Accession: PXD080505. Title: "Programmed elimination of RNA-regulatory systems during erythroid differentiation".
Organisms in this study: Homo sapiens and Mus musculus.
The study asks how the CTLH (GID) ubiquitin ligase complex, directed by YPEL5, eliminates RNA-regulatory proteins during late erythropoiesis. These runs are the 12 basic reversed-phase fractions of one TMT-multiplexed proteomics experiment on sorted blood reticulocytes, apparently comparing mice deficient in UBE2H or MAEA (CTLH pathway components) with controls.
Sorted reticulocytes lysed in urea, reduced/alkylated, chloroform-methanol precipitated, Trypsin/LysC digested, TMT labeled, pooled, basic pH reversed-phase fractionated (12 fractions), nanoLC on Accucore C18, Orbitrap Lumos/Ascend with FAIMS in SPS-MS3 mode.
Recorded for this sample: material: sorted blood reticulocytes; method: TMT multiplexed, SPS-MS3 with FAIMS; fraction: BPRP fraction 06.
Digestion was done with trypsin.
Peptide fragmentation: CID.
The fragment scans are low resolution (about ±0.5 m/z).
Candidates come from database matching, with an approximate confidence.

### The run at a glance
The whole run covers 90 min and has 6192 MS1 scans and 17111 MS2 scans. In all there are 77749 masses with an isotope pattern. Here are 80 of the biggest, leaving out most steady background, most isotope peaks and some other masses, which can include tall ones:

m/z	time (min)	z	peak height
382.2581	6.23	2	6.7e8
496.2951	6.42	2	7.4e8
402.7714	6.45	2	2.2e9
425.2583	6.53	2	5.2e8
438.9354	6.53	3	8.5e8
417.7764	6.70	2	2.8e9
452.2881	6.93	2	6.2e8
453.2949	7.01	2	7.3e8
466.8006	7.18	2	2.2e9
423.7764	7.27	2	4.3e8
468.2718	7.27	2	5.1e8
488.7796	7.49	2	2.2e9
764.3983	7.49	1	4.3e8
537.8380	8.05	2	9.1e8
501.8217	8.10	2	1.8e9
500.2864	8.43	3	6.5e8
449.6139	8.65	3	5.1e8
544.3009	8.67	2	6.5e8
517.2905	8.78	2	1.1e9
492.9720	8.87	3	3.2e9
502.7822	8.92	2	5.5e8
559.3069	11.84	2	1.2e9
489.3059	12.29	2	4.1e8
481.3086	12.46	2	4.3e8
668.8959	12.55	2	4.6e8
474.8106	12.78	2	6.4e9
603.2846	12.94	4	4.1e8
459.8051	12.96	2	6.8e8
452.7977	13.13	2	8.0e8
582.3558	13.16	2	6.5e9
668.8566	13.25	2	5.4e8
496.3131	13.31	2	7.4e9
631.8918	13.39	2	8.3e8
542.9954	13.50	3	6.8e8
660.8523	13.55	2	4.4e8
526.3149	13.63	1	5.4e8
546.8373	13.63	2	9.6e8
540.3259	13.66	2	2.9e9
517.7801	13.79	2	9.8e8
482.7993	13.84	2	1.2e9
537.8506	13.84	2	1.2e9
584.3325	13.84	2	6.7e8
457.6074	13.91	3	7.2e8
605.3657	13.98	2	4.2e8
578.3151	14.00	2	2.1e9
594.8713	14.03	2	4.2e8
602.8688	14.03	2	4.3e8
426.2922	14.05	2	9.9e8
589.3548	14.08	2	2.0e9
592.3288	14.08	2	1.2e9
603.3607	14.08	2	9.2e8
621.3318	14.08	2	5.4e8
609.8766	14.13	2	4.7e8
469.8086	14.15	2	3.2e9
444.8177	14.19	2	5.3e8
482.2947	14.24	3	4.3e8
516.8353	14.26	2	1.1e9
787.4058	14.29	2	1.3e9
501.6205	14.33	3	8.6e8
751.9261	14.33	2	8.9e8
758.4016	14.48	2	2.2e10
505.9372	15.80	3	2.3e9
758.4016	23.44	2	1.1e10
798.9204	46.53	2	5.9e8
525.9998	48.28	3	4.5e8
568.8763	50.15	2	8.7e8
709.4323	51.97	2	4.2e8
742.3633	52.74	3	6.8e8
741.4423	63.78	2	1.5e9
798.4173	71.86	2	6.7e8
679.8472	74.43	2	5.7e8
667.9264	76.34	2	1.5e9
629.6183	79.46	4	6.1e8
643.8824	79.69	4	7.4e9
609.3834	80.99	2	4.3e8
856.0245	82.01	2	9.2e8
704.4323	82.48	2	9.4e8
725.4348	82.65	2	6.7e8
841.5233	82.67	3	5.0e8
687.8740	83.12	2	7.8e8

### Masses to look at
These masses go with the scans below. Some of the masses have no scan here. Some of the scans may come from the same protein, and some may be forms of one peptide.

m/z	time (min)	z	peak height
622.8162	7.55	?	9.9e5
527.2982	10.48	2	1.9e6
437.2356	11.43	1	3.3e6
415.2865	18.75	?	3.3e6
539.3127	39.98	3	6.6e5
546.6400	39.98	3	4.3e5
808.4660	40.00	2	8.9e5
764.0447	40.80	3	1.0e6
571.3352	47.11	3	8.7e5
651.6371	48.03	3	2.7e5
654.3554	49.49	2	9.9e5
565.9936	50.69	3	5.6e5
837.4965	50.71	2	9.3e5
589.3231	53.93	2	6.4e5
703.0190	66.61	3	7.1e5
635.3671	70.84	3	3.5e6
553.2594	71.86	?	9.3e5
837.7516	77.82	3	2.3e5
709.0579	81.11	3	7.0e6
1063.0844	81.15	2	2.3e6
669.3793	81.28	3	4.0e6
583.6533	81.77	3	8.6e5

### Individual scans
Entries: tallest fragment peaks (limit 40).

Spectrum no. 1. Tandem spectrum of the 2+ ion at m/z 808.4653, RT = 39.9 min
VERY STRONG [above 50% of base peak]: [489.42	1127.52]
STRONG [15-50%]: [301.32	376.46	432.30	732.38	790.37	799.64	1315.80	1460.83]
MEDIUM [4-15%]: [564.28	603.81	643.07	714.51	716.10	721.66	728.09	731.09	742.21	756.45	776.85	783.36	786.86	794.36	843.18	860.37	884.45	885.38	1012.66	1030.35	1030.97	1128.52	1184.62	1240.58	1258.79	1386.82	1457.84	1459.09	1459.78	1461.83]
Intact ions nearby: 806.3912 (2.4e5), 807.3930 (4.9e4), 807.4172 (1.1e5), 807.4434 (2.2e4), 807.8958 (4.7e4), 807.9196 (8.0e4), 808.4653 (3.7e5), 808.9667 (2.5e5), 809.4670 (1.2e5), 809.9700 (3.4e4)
Best candidate: [TMT6plex]-AMGPGIQQDIK[TMT6plex], 99%
From: Serine/threonine-protein kinase mTOR (Mtor, Q9JLN9)
Peaks accounted for: 1127.52 is y8 or b9; 489.42 is y2; 799.64 is precursor-18^2+; 432.30 is b2; 376.46 is y1; 301.32 is b1; 1315.80 is y10; 732.38 is y4; 860.37 is y5; 884.45 is b7; 1184.62 is y9; 714.51 is y4-18; 1012.66 is b8; 756.45 is b6; 564.28 is y8^2+; 885.38 is b7 13C; 1240.58 is b10

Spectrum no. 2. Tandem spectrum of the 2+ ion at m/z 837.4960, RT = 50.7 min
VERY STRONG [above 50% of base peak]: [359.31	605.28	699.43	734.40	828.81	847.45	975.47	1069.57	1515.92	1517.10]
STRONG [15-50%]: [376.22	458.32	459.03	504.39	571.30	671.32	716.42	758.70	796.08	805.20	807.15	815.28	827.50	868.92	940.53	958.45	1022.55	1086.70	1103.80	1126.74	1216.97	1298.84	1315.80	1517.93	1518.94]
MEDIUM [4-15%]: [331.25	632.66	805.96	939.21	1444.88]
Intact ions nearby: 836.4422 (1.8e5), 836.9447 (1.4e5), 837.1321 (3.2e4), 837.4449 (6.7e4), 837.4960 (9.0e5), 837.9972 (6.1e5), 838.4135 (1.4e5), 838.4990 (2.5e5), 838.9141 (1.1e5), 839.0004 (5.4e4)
Best candidate: [TMT6plex]-EVLQQLETQK[TMT6plex], 99%
From: Geranylgeranyl transferase type-2 subunit alpha (Rabggta, Q9JHK4)
Peaks accounted for: 828.81 is precursor-18^2+; 699.43 is b4; 847.45 is y5; 359.31 is b1; 734.40 is y4; 1069.57 is b7; 605.28 is y3; 975.47 is y6; 458.32 is b2; 827.50 is b5; 1298.84 is b9; 1103.80 is y7; 1216.97 is y8; 1315.80 is y9; 571.30 is b3; 940.53 is b6; 504.39 is y2; 376.22 is y1; 716.42 is y4-18; 671.32 is a4; 958.45 is y6-17; 1086.70 is y7-17; 331.25 is a1

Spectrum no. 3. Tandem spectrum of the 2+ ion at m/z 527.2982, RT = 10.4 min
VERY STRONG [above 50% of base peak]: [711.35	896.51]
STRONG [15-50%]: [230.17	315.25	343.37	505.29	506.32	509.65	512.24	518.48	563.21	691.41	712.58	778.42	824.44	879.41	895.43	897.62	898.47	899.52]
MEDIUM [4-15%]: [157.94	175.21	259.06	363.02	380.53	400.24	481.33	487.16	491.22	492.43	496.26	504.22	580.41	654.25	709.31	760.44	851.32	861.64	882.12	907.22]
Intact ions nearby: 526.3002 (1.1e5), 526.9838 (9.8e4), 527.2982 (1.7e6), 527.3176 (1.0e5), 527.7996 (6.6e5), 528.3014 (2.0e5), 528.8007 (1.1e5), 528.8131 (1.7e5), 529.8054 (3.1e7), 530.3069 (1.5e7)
Best candidate: [TMT6plex]-IGYQSTR, 99%
From: Arylamine N-acetyltransferase 2 (Nat2, P50295)
Peaks accounted for: 711.35 is y6; 518.48 is precursor-18^2+; 563.21 is b3; 691.41 is b4; 343.37 is b1; 778.42 is b5; 879.41 is b6; 315.25 is a1; 175.21 is y1; 760.44 is b5-18; 491.22 is y4; 400.24 is b2; 259.06 is y2-17; 363.02 is y3; 654.25 is y5; 157.94 is y1-17

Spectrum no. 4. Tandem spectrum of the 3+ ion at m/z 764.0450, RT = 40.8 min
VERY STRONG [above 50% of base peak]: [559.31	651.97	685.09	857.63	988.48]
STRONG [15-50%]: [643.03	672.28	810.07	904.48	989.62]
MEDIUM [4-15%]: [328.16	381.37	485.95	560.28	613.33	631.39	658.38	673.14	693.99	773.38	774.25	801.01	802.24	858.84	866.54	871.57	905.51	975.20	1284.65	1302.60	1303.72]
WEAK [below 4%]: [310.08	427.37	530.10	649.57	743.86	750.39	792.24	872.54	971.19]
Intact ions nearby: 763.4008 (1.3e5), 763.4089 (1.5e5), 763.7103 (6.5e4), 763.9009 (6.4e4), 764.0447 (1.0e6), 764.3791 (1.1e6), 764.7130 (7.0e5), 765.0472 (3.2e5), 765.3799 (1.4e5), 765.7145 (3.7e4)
Best candidate: [TMT6plex]-TNQNDSVPETAMTLPSEAR, 90%
From: Leucine-rich repeat-containing protein 40 (Lrrc40, Q9CRC8)
Peaks accounted for: 857.63 is b14-18^2+; 651.97 is y12^2+; 988.48 is b7; 559.31 is y5; 685.09 is b11-18^2+; 643.03 is y12-18^2+; 810.07 is b13^2+; 989.62 is b7 13C; 904.48 is y8; 672.28 is y6; 560.28 is y5 13C; 801.01 is b13-18^2+; 773.38 is y7; 673.14 is y6 13C; 693.99 is b11^2+; 866.54 is b14^2+; 774.25 is y7 13C; 1302.60 is y12; 658.38 is b10^2+; 1284.65 is y12-18; 905.51 is y8 13C; 427.37 is b2-18; 750.39 is b12-18^2+

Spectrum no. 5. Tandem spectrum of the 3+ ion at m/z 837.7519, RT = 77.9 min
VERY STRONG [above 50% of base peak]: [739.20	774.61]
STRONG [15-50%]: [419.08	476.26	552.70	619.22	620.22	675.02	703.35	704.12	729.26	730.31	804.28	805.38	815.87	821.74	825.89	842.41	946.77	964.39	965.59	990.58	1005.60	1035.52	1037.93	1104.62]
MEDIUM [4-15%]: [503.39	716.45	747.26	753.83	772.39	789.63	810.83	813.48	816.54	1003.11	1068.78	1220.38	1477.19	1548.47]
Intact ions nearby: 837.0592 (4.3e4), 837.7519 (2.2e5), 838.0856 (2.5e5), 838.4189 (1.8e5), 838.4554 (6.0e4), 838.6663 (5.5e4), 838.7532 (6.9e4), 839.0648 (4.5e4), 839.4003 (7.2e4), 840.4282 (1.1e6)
Best candidate: [TMT6plex]-FVPGVIYVDEGAAC[Carbamidomethyl]GQSLEDR, 99%
From: Cytoplasmic tRNA 2-thiolation protein 2 (Ctu2, Q3U308)
Peaks accounted for: 739.20 is b12^2+; 774.61 is b13^2+; 1035.52 is y9; 964.39 is y8; 990.58 is b17^2+; 804.28 is y7; 703.35 is b11^2+; 619.22 is y5; 476.26 is b2; 1104.62 is b8; 729.26 is y6-18 or b5; 419.08 is y3; 675.02 is b10^2+; 842.41 is b6; 1037.93 is b18-18^2+; 1005.60 is b7; 805.38 is y7 13C; 946.77 is b16^2+; 753.83 is y14^2+; 503.39 is b7^2+; 747.26 is y6

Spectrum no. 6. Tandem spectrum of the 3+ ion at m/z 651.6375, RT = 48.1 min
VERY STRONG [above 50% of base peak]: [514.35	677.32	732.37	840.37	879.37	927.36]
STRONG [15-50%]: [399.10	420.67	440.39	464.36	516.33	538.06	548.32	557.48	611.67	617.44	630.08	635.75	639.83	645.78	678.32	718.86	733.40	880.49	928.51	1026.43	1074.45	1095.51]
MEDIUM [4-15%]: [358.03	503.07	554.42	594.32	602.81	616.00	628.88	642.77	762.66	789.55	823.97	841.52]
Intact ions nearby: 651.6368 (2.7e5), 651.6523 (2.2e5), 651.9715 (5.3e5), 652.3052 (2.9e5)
Best candidate: [TMT6plex]-QSATDFFSYYDSHR, 99%
From: MKIAA0225 protein (Nup205, Q6ZQG1)
Peaks accounted for: 879.37 is b6; 732.37 is b5; 677.32 is y5; 927.36 is y7; 840.37 is y6; 514.35 is y4; 880.49 is b6 13C; 538.06 is y8^2+; 928.51 is y7 13C; 464.36 is y7^2+; 1026.43 is b7; 630.08 is b9-18^2+; 678.32 is y5 13C; 645.78 is precursor-18^3+; 617.44 is b4; 1095.51 is b8-18; 420.67 is y6^2+; 548.32 is b8-18^2+; 440.39 is b6^2+ or y10-18^3+; 399.10 is y3; 557.48 is b8^2+; 611.67 is y9^2+; 733.40 is b5 13C; 516.33 is b3; 1074.45 is y8; 841.52 is y6 13C; 358.03 is b1; 789.55 is y13-18^2+

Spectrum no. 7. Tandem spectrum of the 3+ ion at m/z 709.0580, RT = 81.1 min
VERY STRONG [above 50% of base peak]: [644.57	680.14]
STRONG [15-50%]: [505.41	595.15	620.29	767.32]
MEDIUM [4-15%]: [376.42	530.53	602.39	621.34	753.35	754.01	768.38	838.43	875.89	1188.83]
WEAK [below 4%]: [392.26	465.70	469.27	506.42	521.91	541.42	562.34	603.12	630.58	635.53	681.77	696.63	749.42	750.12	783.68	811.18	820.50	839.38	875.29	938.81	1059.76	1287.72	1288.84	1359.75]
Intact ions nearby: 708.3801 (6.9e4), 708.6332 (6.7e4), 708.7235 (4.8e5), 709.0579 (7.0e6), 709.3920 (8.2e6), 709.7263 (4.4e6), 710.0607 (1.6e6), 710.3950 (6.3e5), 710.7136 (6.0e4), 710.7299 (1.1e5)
Best candidate: [TMT6plex]-VLVGANFEEVAFDEK[TMT6plex], 99%
From: Protein disulfide-isomerase (P4hb, P09103)
Peaks accounted for: 680.14 is b11^2+; 644.57 is b10^2+; 595.15 is b9^2+; 767.32 is y4; 620.29 is y3; 505.41 is y2; 838.43 is y5; 753.35 is b12^2+; 376.42 is y1; 768.38 is y4 13C; 1188.83 is b9; 530.53 is b8^2+; 621.34 is y3 13C; 602.39 is y3-18; 811.18 is b13^2+; 839.38 is y5 13C; 749.42 is y4-18; 820.50 is y5-18; 783.68 is b6; 1287.72 is b10; 635.53 is b10-18^2+; 469.27 is y6^2+; 541.42 is b3; 1288.84 is b10 13C; 506.42 is y2 13C

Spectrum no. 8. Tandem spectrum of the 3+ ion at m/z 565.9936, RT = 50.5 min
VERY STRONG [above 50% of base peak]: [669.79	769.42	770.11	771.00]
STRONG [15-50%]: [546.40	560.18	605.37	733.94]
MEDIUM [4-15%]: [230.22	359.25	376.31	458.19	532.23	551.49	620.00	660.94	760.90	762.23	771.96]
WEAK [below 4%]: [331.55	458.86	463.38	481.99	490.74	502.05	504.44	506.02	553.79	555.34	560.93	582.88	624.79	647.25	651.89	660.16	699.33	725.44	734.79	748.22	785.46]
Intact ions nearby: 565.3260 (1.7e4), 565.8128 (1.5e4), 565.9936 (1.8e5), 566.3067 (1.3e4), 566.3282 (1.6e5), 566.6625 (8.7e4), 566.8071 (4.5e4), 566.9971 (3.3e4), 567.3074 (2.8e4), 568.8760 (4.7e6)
Compared with scan 2, the neutral mass is about 21.98 Da heavier. The peaks in common include scan 2's b2, b4, y1, y2 and y3.
Best candidate: [TMT6plex]-EVLQQLETQK[TMT6plex] + a sodium ion in place of a proton (+21.982 Da) (site open), 90%
From: Geranylgeranyl transferase type-2 subunit alpha (Rabggta, Q9JHK4)
Peaks accounted for: 669.79 is y9^2+; 546.40 is b7^2+; 605.37 is y3; 560.18 is precursor-18^3+; 376.31 is y1; 620.00 is y8^2+; 458.19 is b2; 504.44 is y2; 699.33 is b4

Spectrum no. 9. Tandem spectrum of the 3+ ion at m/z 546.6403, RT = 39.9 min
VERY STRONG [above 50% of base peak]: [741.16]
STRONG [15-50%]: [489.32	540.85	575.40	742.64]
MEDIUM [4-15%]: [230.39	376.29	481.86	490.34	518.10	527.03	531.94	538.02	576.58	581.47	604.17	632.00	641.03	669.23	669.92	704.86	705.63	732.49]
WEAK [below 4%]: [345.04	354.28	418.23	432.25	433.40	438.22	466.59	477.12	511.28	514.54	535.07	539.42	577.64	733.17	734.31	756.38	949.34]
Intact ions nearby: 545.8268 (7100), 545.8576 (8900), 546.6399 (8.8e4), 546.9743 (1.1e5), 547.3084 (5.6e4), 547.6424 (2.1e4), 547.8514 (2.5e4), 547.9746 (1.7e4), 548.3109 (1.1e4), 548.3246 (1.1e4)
Relative to scan 1, the neutral mass is about 21.98 Da heavier. Shared peaks include that scan's b2, b6 and y1.
Best candidate: [TMT6plex]-AMGPGIQQDIK[TMT6plex] with a sodium ion in place of a proton (+21.982 Da); the site is not settled, 85%; alternatively other, 15%
From: Serine/threonine-protein kinase mTOR (Mtor, Q9JLN9)
Peaks accounted for: 575.40 is y8^2+ or b9^2+; 540.85 is precursor-18^3+; 489.32 is y2 or b3; 376.29 is y1; 604.17 is y9^2+; 527.03 is y7^2+; 632.00 is b10^2+; 432.25 is b2; 756.38 is b6

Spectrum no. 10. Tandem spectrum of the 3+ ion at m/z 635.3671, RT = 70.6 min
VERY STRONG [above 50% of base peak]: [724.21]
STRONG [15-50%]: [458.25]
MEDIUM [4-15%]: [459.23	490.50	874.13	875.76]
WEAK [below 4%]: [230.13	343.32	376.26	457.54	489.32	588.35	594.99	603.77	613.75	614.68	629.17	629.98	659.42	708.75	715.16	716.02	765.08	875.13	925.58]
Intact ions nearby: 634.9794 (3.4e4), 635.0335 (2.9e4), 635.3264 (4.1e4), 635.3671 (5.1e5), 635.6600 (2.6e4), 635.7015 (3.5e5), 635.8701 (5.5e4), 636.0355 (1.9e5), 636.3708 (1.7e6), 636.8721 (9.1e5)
Best candidate: none found

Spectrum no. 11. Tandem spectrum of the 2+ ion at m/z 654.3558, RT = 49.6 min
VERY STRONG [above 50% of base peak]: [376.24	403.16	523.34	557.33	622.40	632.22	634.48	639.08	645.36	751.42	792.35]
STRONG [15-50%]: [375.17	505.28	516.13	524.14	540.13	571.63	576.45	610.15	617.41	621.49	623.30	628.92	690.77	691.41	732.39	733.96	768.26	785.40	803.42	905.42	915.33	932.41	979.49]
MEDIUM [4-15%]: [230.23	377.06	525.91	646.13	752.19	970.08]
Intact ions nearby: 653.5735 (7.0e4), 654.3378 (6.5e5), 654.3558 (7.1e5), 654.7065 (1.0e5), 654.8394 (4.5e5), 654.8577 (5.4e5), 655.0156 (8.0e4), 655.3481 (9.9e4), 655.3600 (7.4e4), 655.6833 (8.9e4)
Best candidate: DNVDLVEFK[TMT6plex], 98%
From: Arylamine N-acetyltransferase 2 (Nat2, P50295)
Peaks accounted for: 376.24 is y1; 523.34 is y2; 645.36 is precursor-18^2+; 751.42 is y4; 557.33 is b5; 932.41 is b8; 785.40 is b7; 505.28 is y2-18; 768.26 is b7-17; 540.13 is b5-17 or y7^2+; 915.33 is b8-17; 979.49 is y6; 230.23 is b2; 377.06 is y1 13C

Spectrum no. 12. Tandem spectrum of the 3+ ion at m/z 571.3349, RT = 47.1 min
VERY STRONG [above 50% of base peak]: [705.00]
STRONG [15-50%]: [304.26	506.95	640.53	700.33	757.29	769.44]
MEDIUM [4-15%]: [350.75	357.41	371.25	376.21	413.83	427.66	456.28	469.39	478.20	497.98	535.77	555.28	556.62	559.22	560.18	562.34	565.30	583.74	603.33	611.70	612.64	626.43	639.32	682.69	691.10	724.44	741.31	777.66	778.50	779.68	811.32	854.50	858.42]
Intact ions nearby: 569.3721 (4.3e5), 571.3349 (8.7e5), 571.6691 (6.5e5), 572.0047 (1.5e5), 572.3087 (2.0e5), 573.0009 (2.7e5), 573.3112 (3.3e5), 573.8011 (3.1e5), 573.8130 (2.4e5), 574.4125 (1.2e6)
Best candidate: [TMT6plex]-RELLLTGPGLEER, 99%
From: Leucine-rich repeat-containing protein 47 (Lrrc47, Q505F5)
Peaks accounted for: 705.00 is b11^2+; 304.26 is y2; 769.44 is b12^2+; 506.95 is b7^2+; 700.33 is y6; 757.29 is y7; 640.53 is b10^2+; 858.42 is y8; 371.25 is b4^2+; 565.30 is precursor-18^3+; 478.20 is b6^2+ or y9-17^2+; 350.75 is y6^2+; 583.74 is b9^2+; 603.33 is y5; 555.28 is b8^2+; 469.39 is b6-18^2+; 497.98 is b7-18^2+; 854.50 is b5; 724.44 is b4-17

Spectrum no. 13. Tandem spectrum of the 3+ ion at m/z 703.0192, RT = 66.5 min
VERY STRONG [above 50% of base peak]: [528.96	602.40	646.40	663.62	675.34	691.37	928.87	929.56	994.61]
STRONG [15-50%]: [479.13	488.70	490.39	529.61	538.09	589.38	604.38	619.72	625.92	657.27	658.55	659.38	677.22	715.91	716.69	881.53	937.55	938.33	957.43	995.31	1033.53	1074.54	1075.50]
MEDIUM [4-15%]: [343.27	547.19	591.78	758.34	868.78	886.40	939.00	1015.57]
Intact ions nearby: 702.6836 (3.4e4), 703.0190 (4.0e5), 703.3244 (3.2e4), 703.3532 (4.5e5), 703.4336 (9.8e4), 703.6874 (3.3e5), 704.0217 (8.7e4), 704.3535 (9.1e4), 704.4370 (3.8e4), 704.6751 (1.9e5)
Best candidate: [TMT6plex]-LAC[Carbamidomethyl]QADSVEQVDDTILT, 60%; alternatively other, 40%
From: Stalled ribosome sensor GCN1 (Gcn1, E9PVA8), if the peptide is right
Peaks accounted for: 528.96 is b8-18^2+; 928.87 is b15-18^2+; 994.61 is b16^2+; 602.40 is b9^2+; 715.91 is b11^2+; 938.33 is b15^2+; 538.09 is b8^2+; 881.53 is b14^2+; 659.38 is y6-18; 1033.53 is y9; 1074.54 is b8; 677.22 is y6; 957.43 is b7-18; 343.27 is b1; 758.34 is y7-18 or y14-18^2+

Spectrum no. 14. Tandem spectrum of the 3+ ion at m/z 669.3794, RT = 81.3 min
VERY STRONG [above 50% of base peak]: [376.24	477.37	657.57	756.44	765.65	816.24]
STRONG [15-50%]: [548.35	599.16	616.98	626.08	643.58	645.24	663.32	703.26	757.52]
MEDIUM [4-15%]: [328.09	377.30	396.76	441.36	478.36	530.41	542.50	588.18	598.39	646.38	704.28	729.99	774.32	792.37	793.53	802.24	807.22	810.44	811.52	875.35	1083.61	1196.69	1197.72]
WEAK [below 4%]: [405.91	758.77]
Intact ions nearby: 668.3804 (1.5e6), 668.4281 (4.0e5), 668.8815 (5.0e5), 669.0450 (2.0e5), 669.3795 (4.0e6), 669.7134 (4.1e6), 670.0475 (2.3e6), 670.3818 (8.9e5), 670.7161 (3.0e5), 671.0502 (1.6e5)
Best candidate: [TMT6plex]-QATLIPDDLFDATK[TMT6plex], 99%
From: Leucine-rich repeat-containing protein 40 (Lrrc40, Q9CRC8)
Peaks accounted for: 756.44 is b5; 816.24 is b13^2+; 376.24 is y1; 765.65 is b12^2+; 477.37 is y2; 599.16 is b9^2+; 757.52 is b5 13C; 626.08 is y9^2+; 616.98 is y9-18^2+; 548.35 is y3; 810.44 is y5; 542.50 is b8^2+; 530.41 is b3 or y3-18; 377.30 is y1 13C; 792.37 is y5-18; 478.36 is y2 13C; 1083.61 is b8; 811.52 is y5 13C; 1196.69 is b9; 1197.72 is b9 13C; 405.91 is y5^2+

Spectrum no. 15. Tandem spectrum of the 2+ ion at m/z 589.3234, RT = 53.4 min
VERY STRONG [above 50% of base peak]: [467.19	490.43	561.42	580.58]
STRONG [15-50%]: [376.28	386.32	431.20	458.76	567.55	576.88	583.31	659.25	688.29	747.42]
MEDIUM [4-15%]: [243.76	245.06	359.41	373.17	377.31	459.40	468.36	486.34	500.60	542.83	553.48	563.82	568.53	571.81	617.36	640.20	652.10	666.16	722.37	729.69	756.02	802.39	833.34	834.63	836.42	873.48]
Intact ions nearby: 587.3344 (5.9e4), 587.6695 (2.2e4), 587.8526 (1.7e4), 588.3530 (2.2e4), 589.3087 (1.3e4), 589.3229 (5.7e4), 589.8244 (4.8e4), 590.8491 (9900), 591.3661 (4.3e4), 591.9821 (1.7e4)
Best candidate: MIWWANK[TMT6plex], 99%
From: Stalled ribosome sensor GCN1 (Gcn1, E9PVA8)
Peaks accounted for: 467.19 is y5^2+; 490.43 is y2; 561.42 is y3; 580.58 is precursor-18^2+; 747.42 is y4; 688.29 is b5; 431.20 is b3; 376.28 is y1; 617.36 is b4; 802.39 is b6; 245.06 is b2; 359.41 is y1-17

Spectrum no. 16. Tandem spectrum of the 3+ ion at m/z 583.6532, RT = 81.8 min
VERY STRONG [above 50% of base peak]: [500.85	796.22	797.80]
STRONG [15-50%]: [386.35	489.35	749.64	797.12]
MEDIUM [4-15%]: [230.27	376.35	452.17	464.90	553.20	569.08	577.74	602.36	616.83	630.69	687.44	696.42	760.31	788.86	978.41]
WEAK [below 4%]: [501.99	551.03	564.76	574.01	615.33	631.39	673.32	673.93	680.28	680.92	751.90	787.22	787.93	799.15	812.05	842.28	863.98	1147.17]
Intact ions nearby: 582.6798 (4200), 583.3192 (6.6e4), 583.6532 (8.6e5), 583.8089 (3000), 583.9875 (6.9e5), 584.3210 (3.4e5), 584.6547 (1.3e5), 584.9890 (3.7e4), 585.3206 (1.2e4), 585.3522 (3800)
Best candidate: [TMT6plex]-C[Carbamidomethyl]MQLTDFILK[TMT6plex] plus a sodium ion in place of a proton (+21.982 Da), site not determined, 40%; alternatively other, 60%
From: Large ribosomal subunit protein eL14 (Rpl14, Q9CR57), if the peptide is right
Peaks accounted for: 500.85 is b6^2+; 749.64 is y4; 489.35 is y2; 687.44 is b9^2+; 376.35 is y1; 630.69 is b8^2+; 577.74 is precursor-18^3+; 602.36 is y3; 680.28 is y9^2+; 551.03 is y7^2+

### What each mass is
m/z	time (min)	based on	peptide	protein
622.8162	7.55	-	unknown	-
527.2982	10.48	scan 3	[TMT6plex]-IGYQSTR	Nat2
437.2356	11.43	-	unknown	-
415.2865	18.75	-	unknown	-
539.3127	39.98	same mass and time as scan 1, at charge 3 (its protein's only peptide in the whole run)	[TMT6plex]-AMGPGIQQDIK[TMT6plex]	Mtor (rests on one peptide)
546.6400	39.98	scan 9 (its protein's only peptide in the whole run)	[TMT6plex]-AMGPGIQQDIK[TMT6plex] + a sodium ion in place of a proton (+21.982 Da) (site open)	Mtor (rests on one peptide)
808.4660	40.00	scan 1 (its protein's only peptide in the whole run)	[TMT6plex]-AMGPGIQQDIK[TMT6plex]	Mtor (rests on one peptide)
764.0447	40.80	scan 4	[TMT6plex]-TNQNDSVPETAMTLPSEAR	Lrrc40
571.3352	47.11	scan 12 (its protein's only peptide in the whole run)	[TMT6plex]-RELLLTGPGLEER	Lrrc47 (rests on one peptide)
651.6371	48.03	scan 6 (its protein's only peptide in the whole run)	[TMT6plex]-QSATDFFSYYDSHR	Nup205 (rests on one peptide)
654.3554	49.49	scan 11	DNVDLVEFK[TMT6plex]	Nat2
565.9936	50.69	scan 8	[TMT6plex]-EVLQQLETQK[TMT6plex] with a sodium ion in place of a proton (+21.982 Da); the site is not settled	Rabggta
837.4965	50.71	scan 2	[TMT6plex]-EVLQQLETQK[TMT6plex]	Rabggta
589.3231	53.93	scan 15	MIWWANK[TMT6plex]	Gcn1
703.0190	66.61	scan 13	[TMT6plex]-LAC[Carbamidomethyl]QADSVEQVDDTILT (uncertain)	Gcn1, if the peptide is right
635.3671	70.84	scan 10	unknown	-
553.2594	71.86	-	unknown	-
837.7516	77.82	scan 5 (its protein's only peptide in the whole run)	[TMT6plex]-FVPGVIYVDEGAAC[Carbamidomethyl]GQSLEDR	Ctu2 (rests on one peptide)
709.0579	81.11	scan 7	[TMT6plex]-VLVGANFEEVAFDEK[TMT6plex]	P4hb
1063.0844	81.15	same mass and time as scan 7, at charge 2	[TMT6plex]-VLVGANFEEVAFDEK[TMT6plex]	P4hb
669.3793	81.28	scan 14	[TMT6plex]-QATLIPDDLFDATK[TMT6plex]	Lrrc40
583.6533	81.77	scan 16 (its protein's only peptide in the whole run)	[TMT6plex]-C[Carbamidomethyl]MQLTDFILK[TMT6plex] + a sodium ion in place of a proton (+21.982 Da) (site open) (only a guess)	Rpl14, if the peptide is right (rests on one peptide)

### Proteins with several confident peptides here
- Scans 3 and 11: 2 peptides of Arylamine N-acetyltransferase 2 (Nat2, P50295). These scans cover residues 10-16 and 248-256 of its 290 residues.
- Scans 4 and 14: 2 peptides of Leucine-rich repeat-containing protein 40 (Lrrc40, Q9CRC8). These scans cover residues 374-392 and 410-423 of its 602 residues.